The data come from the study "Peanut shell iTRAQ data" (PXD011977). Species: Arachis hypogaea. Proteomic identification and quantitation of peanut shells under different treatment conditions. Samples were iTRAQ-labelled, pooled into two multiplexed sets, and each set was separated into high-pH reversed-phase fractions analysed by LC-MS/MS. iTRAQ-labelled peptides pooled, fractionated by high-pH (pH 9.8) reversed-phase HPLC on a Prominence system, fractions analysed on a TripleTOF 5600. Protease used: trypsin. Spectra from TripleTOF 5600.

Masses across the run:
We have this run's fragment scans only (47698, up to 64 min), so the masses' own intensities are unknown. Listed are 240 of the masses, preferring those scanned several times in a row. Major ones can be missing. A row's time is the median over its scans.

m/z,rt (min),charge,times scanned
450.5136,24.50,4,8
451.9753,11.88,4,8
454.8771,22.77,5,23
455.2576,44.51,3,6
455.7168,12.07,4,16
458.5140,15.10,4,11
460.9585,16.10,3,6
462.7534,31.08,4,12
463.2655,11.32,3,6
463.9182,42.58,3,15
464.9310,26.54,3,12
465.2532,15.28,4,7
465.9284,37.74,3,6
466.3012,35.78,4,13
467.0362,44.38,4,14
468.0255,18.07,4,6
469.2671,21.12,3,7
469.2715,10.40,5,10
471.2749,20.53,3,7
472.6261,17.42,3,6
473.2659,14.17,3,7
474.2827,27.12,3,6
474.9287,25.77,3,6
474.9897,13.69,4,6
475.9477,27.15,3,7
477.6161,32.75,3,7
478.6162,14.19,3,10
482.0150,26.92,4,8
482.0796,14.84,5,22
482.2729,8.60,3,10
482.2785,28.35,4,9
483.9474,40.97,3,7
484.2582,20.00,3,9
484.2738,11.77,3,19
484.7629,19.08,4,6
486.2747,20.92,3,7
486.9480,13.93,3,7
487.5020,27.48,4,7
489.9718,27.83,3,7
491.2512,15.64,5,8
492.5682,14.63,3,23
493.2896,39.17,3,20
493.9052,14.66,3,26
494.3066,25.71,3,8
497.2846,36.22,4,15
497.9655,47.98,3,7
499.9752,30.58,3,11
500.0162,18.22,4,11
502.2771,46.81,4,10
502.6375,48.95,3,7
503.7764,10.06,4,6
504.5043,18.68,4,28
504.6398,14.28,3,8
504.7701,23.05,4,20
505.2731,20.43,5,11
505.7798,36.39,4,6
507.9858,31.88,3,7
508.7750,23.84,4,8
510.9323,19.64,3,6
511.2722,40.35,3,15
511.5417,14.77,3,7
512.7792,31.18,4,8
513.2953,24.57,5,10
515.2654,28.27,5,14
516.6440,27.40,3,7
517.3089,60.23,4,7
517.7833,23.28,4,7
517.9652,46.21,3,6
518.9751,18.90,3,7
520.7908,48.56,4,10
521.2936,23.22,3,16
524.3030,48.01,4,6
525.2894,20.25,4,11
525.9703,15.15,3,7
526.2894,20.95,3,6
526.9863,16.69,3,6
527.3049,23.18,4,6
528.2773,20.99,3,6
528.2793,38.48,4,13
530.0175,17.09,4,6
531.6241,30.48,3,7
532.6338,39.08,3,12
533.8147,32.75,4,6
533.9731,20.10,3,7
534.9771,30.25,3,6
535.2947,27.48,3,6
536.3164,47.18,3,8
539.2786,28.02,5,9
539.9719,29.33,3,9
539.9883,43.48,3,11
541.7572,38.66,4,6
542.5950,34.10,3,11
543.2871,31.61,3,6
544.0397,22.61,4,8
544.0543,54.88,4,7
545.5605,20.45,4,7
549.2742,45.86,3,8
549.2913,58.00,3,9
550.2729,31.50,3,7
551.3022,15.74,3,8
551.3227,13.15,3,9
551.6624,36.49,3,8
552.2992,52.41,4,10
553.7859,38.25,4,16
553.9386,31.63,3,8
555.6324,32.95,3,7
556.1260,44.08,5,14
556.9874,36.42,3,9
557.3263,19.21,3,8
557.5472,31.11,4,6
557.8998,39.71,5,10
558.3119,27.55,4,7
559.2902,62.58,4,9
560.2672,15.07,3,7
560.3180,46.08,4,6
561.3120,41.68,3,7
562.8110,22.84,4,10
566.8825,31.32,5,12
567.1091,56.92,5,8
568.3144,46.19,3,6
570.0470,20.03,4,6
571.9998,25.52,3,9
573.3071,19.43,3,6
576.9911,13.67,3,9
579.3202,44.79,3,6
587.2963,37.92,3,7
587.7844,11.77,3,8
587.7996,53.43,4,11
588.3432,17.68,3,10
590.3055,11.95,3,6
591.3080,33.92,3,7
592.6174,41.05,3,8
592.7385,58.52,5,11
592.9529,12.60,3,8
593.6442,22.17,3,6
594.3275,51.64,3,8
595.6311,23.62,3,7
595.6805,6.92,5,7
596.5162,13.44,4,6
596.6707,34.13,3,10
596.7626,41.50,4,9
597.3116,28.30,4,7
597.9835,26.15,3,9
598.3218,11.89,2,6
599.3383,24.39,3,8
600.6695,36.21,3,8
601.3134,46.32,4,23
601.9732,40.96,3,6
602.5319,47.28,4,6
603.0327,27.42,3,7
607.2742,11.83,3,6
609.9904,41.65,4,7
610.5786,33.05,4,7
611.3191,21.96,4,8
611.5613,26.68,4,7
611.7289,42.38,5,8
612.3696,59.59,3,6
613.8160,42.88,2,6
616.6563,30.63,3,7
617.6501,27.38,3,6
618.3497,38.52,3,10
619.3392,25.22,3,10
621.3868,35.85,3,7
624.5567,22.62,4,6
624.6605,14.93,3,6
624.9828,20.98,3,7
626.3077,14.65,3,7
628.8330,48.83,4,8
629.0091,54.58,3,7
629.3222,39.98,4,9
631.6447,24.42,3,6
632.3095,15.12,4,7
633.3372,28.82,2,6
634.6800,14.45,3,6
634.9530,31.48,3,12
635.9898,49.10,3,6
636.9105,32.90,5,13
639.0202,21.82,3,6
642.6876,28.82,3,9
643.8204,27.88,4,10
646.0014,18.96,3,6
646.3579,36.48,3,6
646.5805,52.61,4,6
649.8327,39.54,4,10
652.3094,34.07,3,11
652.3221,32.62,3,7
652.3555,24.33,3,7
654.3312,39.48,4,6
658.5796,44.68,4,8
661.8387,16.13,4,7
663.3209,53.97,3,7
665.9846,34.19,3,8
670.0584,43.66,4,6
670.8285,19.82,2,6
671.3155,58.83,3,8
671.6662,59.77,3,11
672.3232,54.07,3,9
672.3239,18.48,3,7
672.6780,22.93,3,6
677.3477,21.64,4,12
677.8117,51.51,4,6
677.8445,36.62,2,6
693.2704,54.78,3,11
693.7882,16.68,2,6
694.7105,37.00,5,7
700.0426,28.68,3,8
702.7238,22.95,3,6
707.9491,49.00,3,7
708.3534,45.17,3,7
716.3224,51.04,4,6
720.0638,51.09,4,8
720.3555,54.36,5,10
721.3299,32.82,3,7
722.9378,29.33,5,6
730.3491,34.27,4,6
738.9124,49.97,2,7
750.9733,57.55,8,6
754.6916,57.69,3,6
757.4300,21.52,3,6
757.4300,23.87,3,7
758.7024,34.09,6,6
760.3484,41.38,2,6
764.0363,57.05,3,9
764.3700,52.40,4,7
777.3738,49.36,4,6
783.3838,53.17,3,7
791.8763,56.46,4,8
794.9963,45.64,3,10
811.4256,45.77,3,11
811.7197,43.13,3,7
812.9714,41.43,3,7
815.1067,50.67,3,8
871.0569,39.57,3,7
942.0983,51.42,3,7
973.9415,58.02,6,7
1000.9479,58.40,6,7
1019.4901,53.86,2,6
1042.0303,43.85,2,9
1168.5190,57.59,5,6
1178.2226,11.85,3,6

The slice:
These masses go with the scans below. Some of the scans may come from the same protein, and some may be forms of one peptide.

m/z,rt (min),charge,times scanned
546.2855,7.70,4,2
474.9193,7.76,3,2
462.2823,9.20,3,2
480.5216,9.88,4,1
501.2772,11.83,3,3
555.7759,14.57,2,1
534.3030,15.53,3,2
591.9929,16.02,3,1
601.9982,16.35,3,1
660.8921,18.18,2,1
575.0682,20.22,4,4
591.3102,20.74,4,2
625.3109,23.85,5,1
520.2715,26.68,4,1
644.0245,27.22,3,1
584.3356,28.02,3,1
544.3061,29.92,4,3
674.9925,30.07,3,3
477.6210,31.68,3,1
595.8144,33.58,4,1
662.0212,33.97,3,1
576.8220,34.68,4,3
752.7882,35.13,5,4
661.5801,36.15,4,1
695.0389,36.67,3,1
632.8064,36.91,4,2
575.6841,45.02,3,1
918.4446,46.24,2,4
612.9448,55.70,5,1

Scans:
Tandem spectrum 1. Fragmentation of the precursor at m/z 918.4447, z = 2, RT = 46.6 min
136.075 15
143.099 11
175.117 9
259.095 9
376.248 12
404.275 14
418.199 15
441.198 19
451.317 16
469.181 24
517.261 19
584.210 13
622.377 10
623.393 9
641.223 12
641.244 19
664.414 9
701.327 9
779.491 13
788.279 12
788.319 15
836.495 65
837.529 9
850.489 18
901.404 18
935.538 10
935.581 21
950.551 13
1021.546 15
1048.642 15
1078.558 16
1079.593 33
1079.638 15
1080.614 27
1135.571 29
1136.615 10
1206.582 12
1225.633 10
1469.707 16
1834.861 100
Ion assignments: no ion series assigned
Rank 1: no confident match

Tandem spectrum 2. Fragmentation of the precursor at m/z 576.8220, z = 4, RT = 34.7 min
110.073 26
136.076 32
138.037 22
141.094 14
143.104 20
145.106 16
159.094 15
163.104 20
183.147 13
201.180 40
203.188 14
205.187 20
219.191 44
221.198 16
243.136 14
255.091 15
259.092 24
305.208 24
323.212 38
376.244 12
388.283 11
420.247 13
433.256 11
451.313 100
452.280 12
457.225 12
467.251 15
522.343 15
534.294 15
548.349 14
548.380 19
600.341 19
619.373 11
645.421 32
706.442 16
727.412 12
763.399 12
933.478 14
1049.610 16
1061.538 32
Ion assignments:
- 451.313: y1 +K(itraq8)
- 548.380: y2 +P
- 645.421: y3 +P
- 323.212: y3(2+)
- 433.256: b1 +(itraq8)-Q
- 619.373: b3 +SV
- 933.478: b6 +ENA
- 1061.538: b8 +AG
- 305.208: whole tag
Rank 1: (itraq8)-QSVENAAGLEELLPPK(itraq8) with an M+1 precursor (90%)
From: Nuclear cap-binding protein subunit 1 (Ahy_A06g029507, A0A445CTD5)

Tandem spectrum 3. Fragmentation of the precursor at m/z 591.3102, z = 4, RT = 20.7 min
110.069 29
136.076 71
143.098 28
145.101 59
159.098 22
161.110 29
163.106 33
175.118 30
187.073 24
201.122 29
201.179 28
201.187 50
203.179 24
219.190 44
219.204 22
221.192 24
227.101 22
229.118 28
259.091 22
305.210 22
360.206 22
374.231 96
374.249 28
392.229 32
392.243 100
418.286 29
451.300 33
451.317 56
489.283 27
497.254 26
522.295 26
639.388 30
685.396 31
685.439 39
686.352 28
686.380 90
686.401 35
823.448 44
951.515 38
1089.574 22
Ion assignments:
- 175.118: y1 +R
- 686.380: y6
- 823.448: y7 +H
- 951.515: y8 +Q
- 392.243: b1 +(itraq8)-S
- 489.283: b2 +P
- 685.439: b4 +PV
- 522.295: PPVID internal
- 110.069: Imm-H
- 305.210: whole tag
Rank 1: (itraq8)-SPPVIDAADLQQHPEATLR (90%)
From: a variant or close relative of FAM86 N-terminal domain-containing protein (Ahy_A06g027425, A0A445CNL7)

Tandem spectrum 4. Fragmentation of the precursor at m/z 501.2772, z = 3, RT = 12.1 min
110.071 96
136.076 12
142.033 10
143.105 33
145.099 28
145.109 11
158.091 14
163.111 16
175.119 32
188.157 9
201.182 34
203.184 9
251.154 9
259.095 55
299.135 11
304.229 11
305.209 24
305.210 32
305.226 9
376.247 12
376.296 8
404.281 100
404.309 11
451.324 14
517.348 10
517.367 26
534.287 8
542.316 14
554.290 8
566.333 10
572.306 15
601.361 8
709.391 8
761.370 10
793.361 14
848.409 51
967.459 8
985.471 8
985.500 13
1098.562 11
Ion assignments: no ion series assigned
Rank 1: no peptide assigned

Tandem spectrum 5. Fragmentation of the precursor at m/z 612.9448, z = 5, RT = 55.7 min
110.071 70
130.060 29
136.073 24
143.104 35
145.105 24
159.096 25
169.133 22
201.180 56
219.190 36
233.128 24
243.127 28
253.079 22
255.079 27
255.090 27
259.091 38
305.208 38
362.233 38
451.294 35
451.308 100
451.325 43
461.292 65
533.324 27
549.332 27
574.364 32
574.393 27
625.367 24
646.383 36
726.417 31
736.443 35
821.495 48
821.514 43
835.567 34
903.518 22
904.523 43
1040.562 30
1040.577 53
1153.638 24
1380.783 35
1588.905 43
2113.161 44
Ion assignments:
- 451.325: y1 +K(itraq8)
- 736.443: y4 +DGL
- 903.518: b5
- 1040.577: b6 +H
- 1153.638: b7 +I
- 1380.783: b9 +IN
- 726.417: b10(2+) +A
- 1588.905: b11 +H
- 2113.161: b17
- 110.071: Imm-H
- 305.208: whole tag
Rank 1: (itraq8)-ILDWAHIINAHIISGPGIVDGLK(itraq8) (90%)
From: Uridine 5'-monophosphate synthase (Ahy_B04g071909, A0A444ZLZ9)

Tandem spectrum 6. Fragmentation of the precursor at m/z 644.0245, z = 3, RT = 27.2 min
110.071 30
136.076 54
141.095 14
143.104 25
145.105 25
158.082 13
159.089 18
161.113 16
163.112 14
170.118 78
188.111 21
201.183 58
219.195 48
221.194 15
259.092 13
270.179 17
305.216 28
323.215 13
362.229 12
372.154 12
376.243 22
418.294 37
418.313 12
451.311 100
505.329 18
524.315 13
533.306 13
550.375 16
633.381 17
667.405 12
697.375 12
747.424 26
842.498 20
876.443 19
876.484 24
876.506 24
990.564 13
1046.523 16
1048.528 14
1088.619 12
Ion assignments:
- 451.311: y1 +K(itraq8)
- 550.375: y2 +V
- 842.498: y4 +EY
- 418.294: b1 +(itraq8)-L
- 505.329: b2 +S
- 633.381: b3 +Q
- 747.424: b4 +N
- 876.484: b5 +E
- 1088.619: b7 +IV
- 372.154: QNE internal
- 136.076: Imm-Y
- 305.216: whole tag
Rank 1: (itraq8)-LSQNEIVEYVK(itraq8) (99%)
From: a variant or close relative of Malic enzyme (Ahy_A02g010012, A0A445EIS2)

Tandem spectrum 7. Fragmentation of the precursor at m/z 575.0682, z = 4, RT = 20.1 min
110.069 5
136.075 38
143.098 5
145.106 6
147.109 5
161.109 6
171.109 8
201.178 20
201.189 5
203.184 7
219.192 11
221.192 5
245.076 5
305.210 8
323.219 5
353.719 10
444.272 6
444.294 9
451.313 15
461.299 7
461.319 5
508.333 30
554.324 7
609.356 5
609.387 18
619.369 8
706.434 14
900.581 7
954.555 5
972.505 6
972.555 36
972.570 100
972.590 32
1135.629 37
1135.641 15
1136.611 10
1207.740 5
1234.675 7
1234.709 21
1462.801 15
Ion assignments:
- 451.313: y1 +K(itraq8)
- 508.333: y2 +G
- 609.387: y3 +T
- 706.434: y4 +P
- 353.719: y4(2+)
- 461.319: b1 +(itraq8)-R
- 972.570: b6
- 1135.641: b7 +Y
- 1234.709: b8 +V
- 1462.801: b10 +ID
- 954.555: b6-18
- 609.356: b8-17(2+)
- 245.076: DE internal
- 136.075: Imm-Y
- 305.210: whole tag
Rank 1: (itraq8)-RPVISDYVIDEPTGK(itraq8) (99%)
From: C2H2-type domain-containing protein (Ahy_B03g061790, A0A444ZS37)

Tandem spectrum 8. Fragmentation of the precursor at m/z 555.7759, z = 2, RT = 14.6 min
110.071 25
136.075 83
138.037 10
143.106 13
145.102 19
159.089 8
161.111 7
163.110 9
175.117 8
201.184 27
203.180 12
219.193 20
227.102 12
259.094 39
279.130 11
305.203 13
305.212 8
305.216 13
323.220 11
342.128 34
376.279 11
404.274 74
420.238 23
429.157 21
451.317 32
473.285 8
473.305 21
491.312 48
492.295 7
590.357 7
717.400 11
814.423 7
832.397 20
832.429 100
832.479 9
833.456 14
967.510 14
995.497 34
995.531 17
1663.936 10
Ion assignments:
- 279.130: y2 +YP
- 404.274: b1 +(itraq8)-V
- 491.312: b2 +S
- 717.400: b4 +PE
- 832.429: b5 +D
- 995.497: b6 +Y
- 473.305: b2-18
- 814.423: b5-18
- 376.279: a1
- 227.102: PE internal
- 342.128: PED internal
- 429.157: SPED internal
- 136.075: Imm-Y
- 305.212: whole tag
Rank 1: (itraq8)-VSPEDYP (99%)
From: NAD-dependent epimerase/dehydratase domain-containing protein (Ahy_B02g058827, A0A445AFH3)

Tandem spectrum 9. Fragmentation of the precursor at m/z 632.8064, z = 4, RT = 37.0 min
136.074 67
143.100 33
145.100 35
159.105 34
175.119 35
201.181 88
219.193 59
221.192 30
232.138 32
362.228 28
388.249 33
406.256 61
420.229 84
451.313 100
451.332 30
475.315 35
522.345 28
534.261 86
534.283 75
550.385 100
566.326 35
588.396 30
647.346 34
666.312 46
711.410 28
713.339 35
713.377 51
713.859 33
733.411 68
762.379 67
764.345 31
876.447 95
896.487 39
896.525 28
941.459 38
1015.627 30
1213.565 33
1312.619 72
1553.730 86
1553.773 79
Ion assignments:
- 175.119: y1 +R
- 232.138: y2 +G
- 666.312: y6
- 1213.565: y10
- 1312.619: y11 +V
- 713.377: y12(2+) +I
- 1553.773: y13 +Q
- 941.459: y16(2+) +DNV
- 420.229: b1 +(itraq8)-D
- 534.283: b2 +N
- 647.346: b3 +I
- 762.379: b4 +D
- 876.447: b5 +N
- 764.345: y7-17
Rank 1: (itraq8)-DNIDNVQIVFREDFGTEGR (99%)
From: Glucose-6-phosphate 1-dehydrogenase (Ahy_A01g003929, A0A445EUJ0)

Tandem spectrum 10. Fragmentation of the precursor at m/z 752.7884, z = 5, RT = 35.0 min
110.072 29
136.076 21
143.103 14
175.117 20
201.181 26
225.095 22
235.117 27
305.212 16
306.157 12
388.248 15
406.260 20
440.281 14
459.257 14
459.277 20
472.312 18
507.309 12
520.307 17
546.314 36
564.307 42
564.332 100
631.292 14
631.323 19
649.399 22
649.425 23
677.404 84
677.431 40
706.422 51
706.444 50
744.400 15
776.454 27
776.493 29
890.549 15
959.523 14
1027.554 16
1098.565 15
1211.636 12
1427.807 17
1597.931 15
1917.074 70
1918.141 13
Ion assignments: no ion series assigned
Rank 1: not identified

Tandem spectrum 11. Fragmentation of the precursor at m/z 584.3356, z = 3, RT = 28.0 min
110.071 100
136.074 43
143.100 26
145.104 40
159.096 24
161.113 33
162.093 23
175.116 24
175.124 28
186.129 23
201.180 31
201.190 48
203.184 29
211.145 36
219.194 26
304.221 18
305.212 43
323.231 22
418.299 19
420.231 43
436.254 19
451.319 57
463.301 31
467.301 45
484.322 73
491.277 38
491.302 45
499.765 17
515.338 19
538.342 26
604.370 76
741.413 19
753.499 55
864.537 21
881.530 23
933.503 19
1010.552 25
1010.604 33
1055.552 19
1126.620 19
Ion assignments:
- 175.116: y1 +R
- 484.322: y4 +PIV
- 753.499: y7 +GVI
- 881.530: y8 +Q
- 1010.604: y9 +E
- 491.302: b1 +(itraq8)-W
- 604.370: b2 +I
- 741.413: b3 +H
- 499.765: b5(2+) +EQ
- 1055.552: b6 +G
- 467.301: y4-17
- 864.537: y8-17
- 491.277: b5-17(2+)
- 463.301: a1
- 211.145: IP internal
- 110.071: Imm-H
- 305.212: whole tag
Rank 1: (itraq8)-WIHEQGVIPIVR (99%)
From: NADP-dependent oxidoreductase domain-containing protein (Ahy_B05g075639, A0A444Z1P4)

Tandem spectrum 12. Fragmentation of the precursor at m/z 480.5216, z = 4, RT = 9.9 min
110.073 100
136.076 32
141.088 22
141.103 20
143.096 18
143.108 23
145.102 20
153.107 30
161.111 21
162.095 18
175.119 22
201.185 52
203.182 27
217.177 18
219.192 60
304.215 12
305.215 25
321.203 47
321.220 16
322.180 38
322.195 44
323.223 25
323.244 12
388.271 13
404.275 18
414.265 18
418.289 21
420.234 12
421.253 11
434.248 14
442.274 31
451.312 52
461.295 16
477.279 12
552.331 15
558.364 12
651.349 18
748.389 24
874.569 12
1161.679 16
Ion assignments:
- 175.119: y1 +R
- 322.195: y2 +F
- 651.349: y5 +TID
- 748.389: y6 +P
- 442.274: b1 +(itraq8)-H
- 874.569: b2 +K(itraq8)
- 110.073: Imm-H
- 305.215: whole tag
Rank 1: (itraq8)-HK(itraq8)PAEPTIDFR (90%)
From: non-specific serine/threonine protein kinase (Ahy_A02g005584, A0A445E7K4)

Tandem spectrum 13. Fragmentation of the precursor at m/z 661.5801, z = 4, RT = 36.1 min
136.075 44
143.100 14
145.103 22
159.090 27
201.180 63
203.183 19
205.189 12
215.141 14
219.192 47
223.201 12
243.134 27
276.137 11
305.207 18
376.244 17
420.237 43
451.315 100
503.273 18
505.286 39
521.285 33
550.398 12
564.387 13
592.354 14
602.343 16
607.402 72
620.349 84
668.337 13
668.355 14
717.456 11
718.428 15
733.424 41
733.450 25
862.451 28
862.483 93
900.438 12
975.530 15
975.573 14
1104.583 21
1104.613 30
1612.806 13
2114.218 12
Ion assignments:
- 607.402: y2 +K(itraq8)R
- 1612.806: y11
- 376.244: b1 +(itraq8)-A
- 505.286: b2 +E
- 668.355: b3 +Y
- 900.438: b5-18
- 136.075: Imm-Y
- 305.207: whole tag
Rank 1: (itraq8)-AEYYSITDEEALEAFK(itraq8)R (90%)
From: Tryptophan synthase (Ahy_B01g051495, A0A445ALZ9)

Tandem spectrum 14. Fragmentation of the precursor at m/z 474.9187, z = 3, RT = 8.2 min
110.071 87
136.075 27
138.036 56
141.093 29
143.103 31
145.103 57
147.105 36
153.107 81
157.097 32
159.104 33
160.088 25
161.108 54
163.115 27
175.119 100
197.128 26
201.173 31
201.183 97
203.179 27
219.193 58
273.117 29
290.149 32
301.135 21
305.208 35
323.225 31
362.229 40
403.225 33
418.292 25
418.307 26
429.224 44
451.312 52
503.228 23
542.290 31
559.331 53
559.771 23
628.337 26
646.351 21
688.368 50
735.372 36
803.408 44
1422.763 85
Ion assignments:
- 175.119: y1 +R
- 290.149: y2 +D
- 559.331: y4 +LR
- 688.368: y5 +E
- 803.408: y6 +D
- 503.228: y8(2+) +SD
- 418.292: b1 +(itraq8)-I
- 735.372: b4 +SDD
- 273.117: y2-17
- 429.224: y3-17
- 542.290: y4-17
- 305.208: whole tag
Rank 1: (itraq8)-ISDDELRDR (99%)
From: Glucose-6-phosphate 1-dehydrogenase (Ahy_A01g003929, A0A445EUJ0)

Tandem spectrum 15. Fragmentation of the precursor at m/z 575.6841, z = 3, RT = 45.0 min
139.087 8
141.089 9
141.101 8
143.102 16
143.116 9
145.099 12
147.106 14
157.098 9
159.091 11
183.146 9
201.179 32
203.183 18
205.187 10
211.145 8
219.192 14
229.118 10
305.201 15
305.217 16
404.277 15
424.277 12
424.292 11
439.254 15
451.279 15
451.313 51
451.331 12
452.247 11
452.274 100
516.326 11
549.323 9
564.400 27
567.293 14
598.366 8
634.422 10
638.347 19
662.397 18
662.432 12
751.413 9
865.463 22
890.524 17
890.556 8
Ion assignments:
- 451.313: y1 +K(itraq8)
- 564.400: y2 +I
- 452.274: b1 +(itraq8)-F
- 549.323: b2 +P
- 662.432: b3 +I
- 890.524: b5 +ID
- 424.292: a1
- 634.422: a3
- 439.254: PIID internal
Rank 1: (itraq8)-FPIIDLGTIK(itraq8) (99%)
From: Flavin-containing monooxygenase (Ahy_B06g080483, A0A444YI16)

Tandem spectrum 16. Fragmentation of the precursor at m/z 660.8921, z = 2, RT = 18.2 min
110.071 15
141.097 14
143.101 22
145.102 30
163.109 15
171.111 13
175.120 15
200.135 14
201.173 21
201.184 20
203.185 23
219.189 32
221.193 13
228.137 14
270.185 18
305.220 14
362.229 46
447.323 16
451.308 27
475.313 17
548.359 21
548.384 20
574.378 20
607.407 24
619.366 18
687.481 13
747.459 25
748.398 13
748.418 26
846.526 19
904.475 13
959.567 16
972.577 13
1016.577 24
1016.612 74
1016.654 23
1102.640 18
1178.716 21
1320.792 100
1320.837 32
Ion assignments:
- 175.120: y1 +R
- 747.459: y7
- 846.526: y8 +V
- 959.567: y9 +I
- 362.229: b1 +(itraq8)-G
- 475.313: b2 +I
- 574.378: b3 +V
- 687.481: b4 +L
- 447.323: a2
Rank 1: (itraq8)-GIVLVTASTR (99%)
From: FAM86 N-terminal domain-containing protein (Ahy_A06g027425, A0A445CNL7)

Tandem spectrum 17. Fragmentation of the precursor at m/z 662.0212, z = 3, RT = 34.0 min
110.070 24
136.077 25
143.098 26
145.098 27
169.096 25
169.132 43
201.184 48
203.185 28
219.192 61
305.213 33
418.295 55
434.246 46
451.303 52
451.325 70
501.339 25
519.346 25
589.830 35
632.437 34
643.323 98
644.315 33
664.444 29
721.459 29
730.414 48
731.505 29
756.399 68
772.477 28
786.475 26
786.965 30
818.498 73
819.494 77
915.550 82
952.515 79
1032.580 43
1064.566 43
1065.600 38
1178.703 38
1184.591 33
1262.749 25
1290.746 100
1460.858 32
Ion assignments:
- 643.323: y6
- 756.399: y7 +L
- 952.515: y9 +PV
- 418.295: b1 +(itraq8)-L
- 519.346: b2 +T
- 632.437: b3 +L
- 731.505: b4 +V
- 1032.580: b7 +DGE
- 1064.566: y10-17
- 501.339: b2-18
- 305.213: whole tag
Rank 1: (itraq8)-LTLVDGEPVLGENPAR (90%)
From: Nuclear cap-binding protein subunit 1 (Ahy_A06g029507, A0A445CTD5)

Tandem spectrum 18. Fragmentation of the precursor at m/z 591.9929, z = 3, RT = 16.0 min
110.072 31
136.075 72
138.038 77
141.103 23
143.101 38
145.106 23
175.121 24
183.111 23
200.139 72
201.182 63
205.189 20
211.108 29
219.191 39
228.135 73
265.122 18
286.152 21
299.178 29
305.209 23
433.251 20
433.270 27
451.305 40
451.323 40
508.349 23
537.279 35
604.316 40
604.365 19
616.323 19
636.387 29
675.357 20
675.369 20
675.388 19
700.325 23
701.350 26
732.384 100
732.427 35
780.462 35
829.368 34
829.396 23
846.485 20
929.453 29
Ion assignments: no ion series assigned
Rank 1: no peptide assigned

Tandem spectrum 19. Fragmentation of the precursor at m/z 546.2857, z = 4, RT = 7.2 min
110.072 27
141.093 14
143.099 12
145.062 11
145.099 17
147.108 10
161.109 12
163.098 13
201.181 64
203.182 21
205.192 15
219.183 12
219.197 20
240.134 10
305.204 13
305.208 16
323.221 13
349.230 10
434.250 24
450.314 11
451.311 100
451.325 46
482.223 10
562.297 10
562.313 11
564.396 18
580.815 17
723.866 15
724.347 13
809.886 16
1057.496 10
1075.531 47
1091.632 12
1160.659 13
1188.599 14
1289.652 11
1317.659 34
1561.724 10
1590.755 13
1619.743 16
Ion assignments:
- 451.311: y1 +K(itraq8)
- 564.396: y2 +I
- 434.250: b1 +(itraq8)-E
- 562.313: b2 +Q
- 1075.531: b7
- 1188.599: b8 +L
- 1317.659: b9 +E
- 723.866: b10(2+) +E
- 1561.724: b11 +N(deam)
- 809.886: b12(2+) +G
- 1289.652: a9
- 305.208: whole tag
Rank 1: (itraq8)-EQGGRENLEEN(deam)GIK(itraq8) (70%); (itraq8)-EQGGRENLEENGIK(itraq8) with an M+1 precursor (20%); something else (10%)
Deamidation and a 13C precursor both add about 1 Da.
From: Uridine 5'-monophosphate synthase (Ahy_B04g071909, A0A444ZLZ9)

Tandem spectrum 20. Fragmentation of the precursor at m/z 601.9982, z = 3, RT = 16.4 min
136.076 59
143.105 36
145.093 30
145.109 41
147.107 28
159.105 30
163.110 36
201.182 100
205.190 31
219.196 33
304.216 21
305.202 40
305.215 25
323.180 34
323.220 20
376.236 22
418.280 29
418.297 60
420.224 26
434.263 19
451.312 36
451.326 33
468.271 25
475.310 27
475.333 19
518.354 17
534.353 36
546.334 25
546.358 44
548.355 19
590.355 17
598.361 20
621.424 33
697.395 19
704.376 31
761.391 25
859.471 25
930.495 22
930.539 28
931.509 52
Ion assignments:
- 451.312: y1 +K(itraq8)
- 598.361: y2 +M(ox)
- 761.391: y3 +Y
- 420.224: y8(3+)
- 418.297: b1 +(itraq8)-L
- 546.358: b2 +Q
- 859.471: b5 +PSE
- 930.539: b6 +A
- 534.353: y2-64
- 518.354: a2
- 136.076: Imm-Y
- 305.215: whole tag
Rank 1: (itraq8)-LQPSEAIYM(ox)K(itraq8) (99%)
From: Glucose-6-phosphate 1-dehydrogenase (Ahy_A01g003929, A0A445EUJ0)

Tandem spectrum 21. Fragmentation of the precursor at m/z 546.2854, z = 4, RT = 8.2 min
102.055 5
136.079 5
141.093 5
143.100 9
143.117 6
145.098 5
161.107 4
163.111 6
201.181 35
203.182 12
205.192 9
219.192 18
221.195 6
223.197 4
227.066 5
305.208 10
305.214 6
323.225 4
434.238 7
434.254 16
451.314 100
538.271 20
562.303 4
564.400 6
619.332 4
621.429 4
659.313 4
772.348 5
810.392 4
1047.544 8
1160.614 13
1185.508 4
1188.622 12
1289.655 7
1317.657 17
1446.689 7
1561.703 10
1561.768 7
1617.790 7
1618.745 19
Ion assignments:
- 451.314: y1 +K(itraq8)
- 564.400: y2 +I
- 621.429: y3 +G
- 434.254: b1 +(itraq8)-E
- 562.303: b2 +Q
- 619.332: b3 +G
- 538.271: b7(2+)
- 1188.622: b8 +L
- 1317.657: b9 +E
- 1446.689: b10 +E
- 1561.703: b11 +N(deam)
- 1618.745: b12 +G
- 772.348: b11-18(2+)
- 1160.614: a8
- 1289.655: a9
- 102.055: Imm-E
- 305.208: whole tag
Rank 1: (itraq8)-EQGGRENLEEN(deam)GIK(itraq8) (50%); (itraq8)-EQGGRENLEENGIK(itraq8) with an M+1 precursor (45%)
Deamidation and a 13C precursor both add about 1 Da.
From: Uridine 5'-monophosphate synthase (Ahy_B04g071909, A0A444ZLZ9)

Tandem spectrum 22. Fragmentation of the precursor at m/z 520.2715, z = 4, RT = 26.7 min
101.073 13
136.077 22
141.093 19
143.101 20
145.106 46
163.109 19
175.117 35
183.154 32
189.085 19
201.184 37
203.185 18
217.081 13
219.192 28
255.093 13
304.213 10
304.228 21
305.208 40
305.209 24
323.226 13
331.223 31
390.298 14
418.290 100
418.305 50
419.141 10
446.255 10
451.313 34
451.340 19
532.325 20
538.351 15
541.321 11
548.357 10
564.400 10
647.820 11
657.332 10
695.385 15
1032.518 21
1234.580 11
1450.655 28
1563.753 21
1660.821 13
Ion assignments:
- 175.117: y1 +R
- 331.223: y2 +R
- 446.255: y3 +D
- 1032.518: y8
- 1234.580: y10 +SD
- 1450.655: y12 +SE
- 1563.753: y13 +L
- 1660.821: y14 +P
- 418.290: b1 +(itraq8)-I
- 541.321: y4-18
- 657.332: y5-17
- 390.298: a1
- 419.141: SESD internal
- 101.073: Imm-Q
- 305.209: whole tag
Rank 1: (itraq8)-IPLSESDMQVDLDRR (99%)
From: Chorismate synthase (Ahy_A09g041490, A0A445BCY7)

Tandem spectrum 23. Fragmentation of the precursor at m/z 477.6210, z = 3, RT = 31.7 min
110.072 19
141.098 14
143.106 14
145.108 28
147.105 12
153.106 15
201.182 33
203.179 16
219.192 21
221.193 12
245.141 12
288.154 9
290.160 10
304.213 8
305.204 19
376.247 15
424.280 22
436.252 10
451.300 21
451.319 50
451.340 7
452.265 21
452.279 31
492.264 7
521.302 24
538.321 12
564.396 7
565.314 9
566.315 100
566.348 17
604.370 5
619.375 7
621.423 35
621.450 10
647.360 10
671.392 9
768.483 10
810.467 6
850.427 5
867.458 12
Ion assignments:
- 451.319: y1 +K(itraq8)
- 564.396: y2 +I
- 621.423: y3 +G
- 768.483: y4 +F
- 452.279: b1 +(itraq8)-F
- 566.315: b2 +N
- 867.458: b5 +PFG
- 376.247: y4-17(2+)
- 850.427: b5-17
- 424.280: a1
- 538.321: a2
Rank 1: (itraq8)-FNPFGIK(itraq8) (95%)
From: phospholipid:diacylglycerol acyltransferase (Ahy_B09g095821, A0A444XGI9)

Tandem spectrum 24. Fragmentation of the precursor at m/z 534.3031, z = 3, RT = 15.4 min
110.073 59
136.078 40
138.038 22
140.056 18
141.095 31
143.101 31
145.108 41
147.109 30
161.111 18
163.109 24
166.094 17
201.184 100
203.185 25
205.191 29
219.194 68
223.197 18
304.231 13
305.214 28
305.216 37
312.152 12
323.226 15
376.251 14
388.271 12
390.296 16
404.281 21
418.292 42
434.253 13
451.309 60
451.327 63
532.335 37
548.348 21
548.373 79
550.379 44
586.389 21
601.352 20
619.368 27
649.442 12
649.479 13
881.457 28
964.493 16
Ion assignments:
- 451.309: y1 +K(itraq8)
- 548.373: y2 +P
- 418.292: b1 +(itraq8)-I
- 532.335: b2 +N
- 619.368: b3 +S
- 881.457: b5 +FD
- 601.352: b3-18
- 964.493: b6-18
- 390.296: a1
- 305.214: whole tag
Rank 1: (itraq8)-INSFDTAPK(itraq8) (99%)
From: Oxysterol-binding protein (Ahy_A04g019739, A0A445DGJ2)

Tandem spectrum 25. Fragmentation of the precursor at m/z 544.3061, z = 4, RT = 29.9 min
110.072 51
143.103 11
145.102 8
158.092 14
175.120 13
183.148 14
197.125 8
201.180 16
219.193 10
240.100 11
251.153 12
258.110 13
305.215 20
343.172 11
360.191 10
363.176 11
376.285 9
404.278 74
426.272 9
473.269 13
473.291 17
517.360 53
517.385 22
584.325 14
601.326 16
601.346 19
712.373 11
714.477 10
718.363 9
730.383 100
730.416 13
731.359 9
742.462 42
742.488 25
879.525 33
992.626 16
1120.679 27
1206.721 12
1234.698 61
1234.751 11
Ion assignments:
- 175.120: y1 +R
- 360.191: y3 +QG
- 473.291: y4 +L
- 601.346: y5 +Q
- 730.383: y6 +E
- 404.278: b1 +(itraq8)-V
- 517.360: b2 +L
- 742.488: b4 +PQ
- 879.525: b5 +H
- 992.626: b6 +L
- 1120.679: b7 +Q
- 1234.698: b8 +N
- 158.092: y1-17
- 343.172: y3-17
- 584.325: y5-17
- 712.373: y6-18
- 376.285: a1
- 714.477: a4
- 1206.721: a8
- 240.100: EQ-18 internal
- 251.153: HL internal
- 258.110: EQ internal
- 363.176: PQH internal
- 718.363: PQHLQN internal
- 110.072: Imm-H
- 305.215: whole tag
Rank 1: (itraq8)-VLPQHLQNPIEQLQGR (99%)
From: SAM domain-containing protein (Ahy_B10g104062, A0A444X4N2)

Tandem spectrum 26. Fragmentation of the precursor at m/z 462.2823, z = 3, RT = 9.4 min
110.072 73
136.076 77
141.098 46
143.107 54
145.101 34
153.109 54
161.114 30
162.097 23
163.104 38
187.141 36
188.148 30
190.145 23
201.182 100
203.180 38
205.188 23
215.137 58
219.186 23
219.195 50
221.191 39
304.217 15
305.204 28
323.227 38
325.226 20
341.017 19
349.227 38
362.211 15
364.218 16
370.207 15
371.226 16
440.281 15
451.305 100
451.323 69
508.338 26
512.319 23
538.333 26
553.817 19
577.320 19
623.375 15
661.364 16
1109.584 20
Ion assignments: no ion series assigned
Rank 1: no reliable match

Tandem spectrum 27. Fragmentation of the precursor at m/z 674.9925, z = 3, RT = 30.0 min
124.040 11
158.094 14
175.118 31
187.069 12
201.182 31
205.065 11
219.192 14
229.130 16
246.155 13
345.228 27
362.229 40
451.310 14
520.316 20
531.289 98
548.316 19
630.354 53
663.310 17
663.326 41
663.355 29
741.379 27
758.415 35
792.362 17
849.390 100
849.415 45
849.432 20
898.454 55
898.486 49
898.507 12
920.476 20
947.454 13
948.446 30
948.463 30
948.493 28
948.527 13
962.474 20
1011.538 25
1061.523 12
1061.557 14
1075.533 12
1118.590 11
Ion assignments:
- 175.118: y1 +R
- 246.155: y2 +A
- 345.228: y3 +V
- 531.289: y5 +GE
- 630.354: y6 +V
- 758.415: y7 +Q
- 962.474: y9 +GM(ox)
- 1075.533: y10 +L
- 362.229: b1 +(itraq8)-G
- 548.316: b2 +W
- 663.355: b3 +D
- 792.362: b4 +E
- 849.415: b5 +G
- 948.463: b6 +V
- 1061.557: b7 +L
- 1118.590: b8 +G
- 158.094: y1-17
- 229.130: y2-17
- 741.379: y7-17
- 898.486: y9-64
- 520.316: a2
- 920.476: a6
- 187.069: EG internal
- 205.065: GM(ox) internal
Rank 1: (itraq8)-GWDEGVLGM(ox)QVGEVAR (99%)
From: peptidylprolyl isomerase (Ahy_A10g050846, A0A445BAK9)

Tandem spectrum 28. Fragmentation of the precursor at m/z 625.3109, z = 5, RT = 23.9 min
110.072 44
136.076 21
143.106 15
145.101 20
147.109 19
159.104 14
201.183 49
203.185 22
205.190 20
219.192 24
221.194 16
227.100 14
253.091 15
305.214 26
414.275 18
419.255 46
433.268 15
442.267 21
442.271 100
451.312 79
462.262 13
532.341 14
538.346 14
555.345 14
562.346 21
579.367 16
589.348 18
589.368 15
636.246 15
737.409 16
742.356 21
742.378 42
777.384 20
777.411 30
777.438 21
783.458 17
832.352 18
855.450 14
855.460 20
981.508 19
Ion assignments:
- 451.312: y1 +K(itraq8)
- 442.271: b1 +(itraq8)-H
- 742.378: b4 +EGN
- 855.460: b5 +L
- 562.346: y2-17
- 777.384: b11-18(2+)
- 414.275: a1
- 110.072: Imm-H
- 136.076: Imm-Y
- 305.214: whole tag
Rank 1: (itraq8)-HEGNLPVYGYHDPEAFVNSIQK(itraq8) (60%); something else (40%)
From: 6-phosphogluconate dehydrogenase, decarboxylating (Ahy_A04g017421, A0A445DAZ1), if the peptide is right

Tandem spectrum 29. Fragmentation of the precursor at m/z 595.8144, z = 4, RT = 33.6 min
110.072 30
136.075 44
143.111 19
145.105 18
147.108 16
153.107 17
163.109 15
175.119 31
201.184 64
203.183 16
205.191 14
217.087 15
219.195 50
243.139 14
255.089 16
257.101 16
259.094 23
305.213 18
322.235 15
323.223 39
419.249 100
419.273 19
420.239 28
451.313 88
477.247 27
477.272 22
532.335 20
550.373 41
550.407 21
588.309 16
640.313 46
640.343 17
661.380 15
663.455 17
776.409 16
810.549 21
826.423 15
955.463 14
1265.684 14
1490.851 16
Ion assignments:
- 451.313: y1 +K(itraq8)
- 550.373: y2 +V
- 663.455: y3 +I
- 810.549: y4 +F
- 420.239: b1 +(itraq8)-D
- 477.272: b2 +G
- 640.313: b3 +Y
- 826.423: b5 +VS
- 955.463: b6 +E
- 136.075: Imm-Y
- 305.213: whole tag
Rank 1: (itraq8)-DGYVSETNATNIFIVK(itraq8) with an M+1 precursor (40%); (itraq8)-DGYVSETNATN(deam)IFIVK(itraq8) (30%); (itraq8)-DGYVSETN(deam)ATNIFIVK(itraq8) (25%)
Deamidation and a 13C precursor both add about 1 Da.
From: FAM86 N-terminal domain-containing protein (Ahy_A06g027425, A0A445CNL7)

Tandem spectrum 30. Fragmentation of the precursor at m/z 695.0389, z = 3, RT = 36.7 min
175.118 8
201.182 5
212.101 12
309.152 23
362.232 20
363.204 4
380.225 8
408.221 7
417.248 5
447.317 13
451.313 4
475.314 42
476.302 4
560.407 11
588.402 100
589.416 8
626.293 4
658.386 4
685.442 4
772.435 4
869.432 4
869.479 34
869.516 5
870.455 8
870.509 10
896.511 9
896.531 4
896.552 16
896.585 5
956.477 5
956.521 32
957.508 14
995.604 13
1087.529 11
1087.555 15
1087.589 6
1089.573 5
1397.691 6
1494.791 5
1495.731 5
Ion assignments:
- 175.118: y1 +R
- 417.248: y3 +IE
- 658.386: y5 +LQ
- 772.435: y6 +N
- 869.479: y7 +P
- 956.521: y8 +S
- 1087.555: y9 +M
- 1397.691: y12 +PNV
- 1494.791: y13 +P
- 362.232: b1 +(itraq8)-G
- 475.314: b2 +L
- 588.402: b3 +L
- 685.442: b4 +P
- 896.552: b6 +PN
- 995.604: b7 +V
- 447.317: a2
- 560.407: a3
- 212.101: PN internal
- 309.152: PPN internal
- 408.221: PPNV internal
- 626.293: PPNVMS internal
Rank 1: (itraq8)-GLLPPNVMSPNLQIER with an M+1 precursor (90%)
From: Malic enzyme (Ahy_A02g010012, A0A445EIS2)

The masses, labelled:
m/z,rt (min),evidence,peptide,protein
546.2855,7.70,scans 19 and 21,(itraq8)-EQGGRENLEEN(deam)GIK(itraq8) (uncertain),Uridine 5'-monophosphate synthase (A0A444ZLZ9)
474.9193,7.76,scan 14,(itraq8)-ISDDELRDR,Glucose-6-phosphate 1-dehydrogenase (A0A445EUJ0)
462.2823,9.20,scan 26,not assigned,-
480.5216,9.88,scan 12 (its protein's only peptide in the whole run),(itraq8)-HK(itraq8)PAEPTIDFR,non-specific serine/threonine protein kinase (A0A445E7K4) (rests on one peptide)
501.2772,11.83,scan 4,not assigned,-
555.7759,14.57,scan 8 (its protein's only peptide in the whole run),(itraq8)-VSPEDYP,NAD-dependent epimerase/dehydratase domain-containing protein (A0A445AFH3) (rests on one peptide)
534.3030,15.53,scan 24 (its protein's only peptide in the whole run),(itraq8)-INSFDTAPK(itraq8),Oxysterol-binding protein (A0A445DGJ2) (rests on one peptide)
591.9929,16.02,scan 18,not assigned,-
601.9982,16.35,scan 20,(itraq8)-LQPSEAIYM(ox)K(itraq8),Glucose-6-phosphate 1-dehydrogenase (A0A445EUJ0)
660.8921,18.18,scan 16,(itraq8)-GIVLVTASTR,FAM86 N-terminal domain-containing protein (A0A445CNL7)
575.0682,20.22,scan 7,(itraq8)-RPVISDYVIDEPTGK(itraq8),C2H2-type domain-containing protein (A0A444ZS37)
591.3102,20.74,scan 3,(itraq8)-SPPVIDAADLQQHPEATLR,a variant or close relative of FAM86 N-terminal domain-containing protein (A0A445CNL7)
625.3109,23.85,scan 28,(itraq8)-HEGNLPVYGYHDPEAFVNSIQK(itraq8) (uncertain),"6-phosphogluconate dehydrogenase, decarboxylating (A0A445DAZ1), if the peptide is right"
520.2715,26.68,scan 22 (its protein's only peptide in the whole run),(itraq8)-IPLSESDMQVDLDRR,Chorismate synthase (A0A445BCY7) (rests on one peptide)
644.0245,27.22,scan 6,(itraq8)-LSQNEIVEYVK(itraq8),a variant or close relative of Malic enzyme (A0A445EIS2)
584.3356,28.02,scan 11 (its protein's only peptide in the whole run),(itraq8)-WIHEQGVIPIVR,NADP-dependent oxidoreductase domain-containing protein (A0A444Z1P4) (rests on one peptide)
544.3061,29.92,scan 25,(itraq8)-VLPQHLQNPIEQLQGR,SAM domain-containing protein (A0A444X4N2)
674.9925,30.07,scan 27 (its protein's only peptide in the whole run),(itraq8)-GWDEGVLGM(ox)QVGEVAR,peptidylprolyl isomerase (A0A445BAK9) (rests on one peptide)
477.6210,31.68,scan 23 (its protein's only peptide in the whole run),(itraq8)-FNPFGIK(itraq8),phospholipid:diacylglycerol acyltransferase (A0A444XGI9) (rests on one peptide)
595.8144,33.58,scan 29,(itraq8)-DGYVSETNATNIFIVK(itraq8) with an M+1 precursor (uncertain),FAM86 N-terminal domain-containing protein (A0A445CNL7)
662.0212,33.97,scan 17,(itraq8)-LTLVDGEPVLGENPAR,Nuclear cap-binding protein subunit 1 (A0A445CTD5)
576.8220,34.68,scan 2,(itraq8)-QSVENAAGLEELLPPK(itraq8) with an M+1 precursor,Nuclear cap-binding protein subunit 1 (A0A445CTD5)
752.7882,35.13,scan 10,not assigned,-
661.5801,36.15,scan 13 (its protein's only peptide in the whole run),(itraq8)-AEYYSITDEEALEAFK(itraq8)R,Tryptophan synthase (A0A445ALZ9) (rests on one peptide)
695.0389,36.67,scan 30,(itraq8)-GLLPPNVMSPNLQIER with an M+1 precursor,Malic enzyme (A0A445EIS2)
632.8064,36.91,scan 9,(itraq8)-DNIDNVQIVFREDFGTEGR,Glucose-6-phosphate 1-dehydrogenase (A0A445EUJ0)
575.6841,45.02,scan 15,(itraq8)-FPIIDLGTIK(itraq8),Flavin-containing monooxygenase (A0A444YI16)
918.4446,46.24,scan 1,not assigned,-
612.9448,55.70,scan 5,(itraq8)-ILDWAHIINAHIISGPGIVDGLK(itraq8),Uridine 5'-monophosphate synthase (A0A444ZLZ9)

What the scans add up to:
- Scans 2 and 17: 2 peptides of Nuclear cap-binding protein subunit 1 (Ahy_A06g029507, A0A445CTD5). These scans cover residues 479-494 and 692-707 of its 877 residues.
- Scans 3, 16 and 29: 3 peptides of FAM86 N-terminal domain-containing protein (Ahy_A06g027425, A0A445CNL7) or of its close relatives.
- Scans 5, 19 and 21: 2 peptides of Uridine 5'-monophosphate synthase (Ahy_B04g071909, A0A444ZLZ9). These scans cover residues 196-209 and 370-392 of its 521 residues.
- Scans 6 and 30: 2 peptides of Malic enzyme (Ahy_A02g010012, A0A445EIS2) or of its close relatives.
- Scans 9, 14 and 20: 3 peptides of Glucose-6-phosphate 1-dehydrogenase (Ahy_A01g003929, A0A445EUJ0). These scans cover residues 77-85, 212-230 and 363-372 of its 961 residues.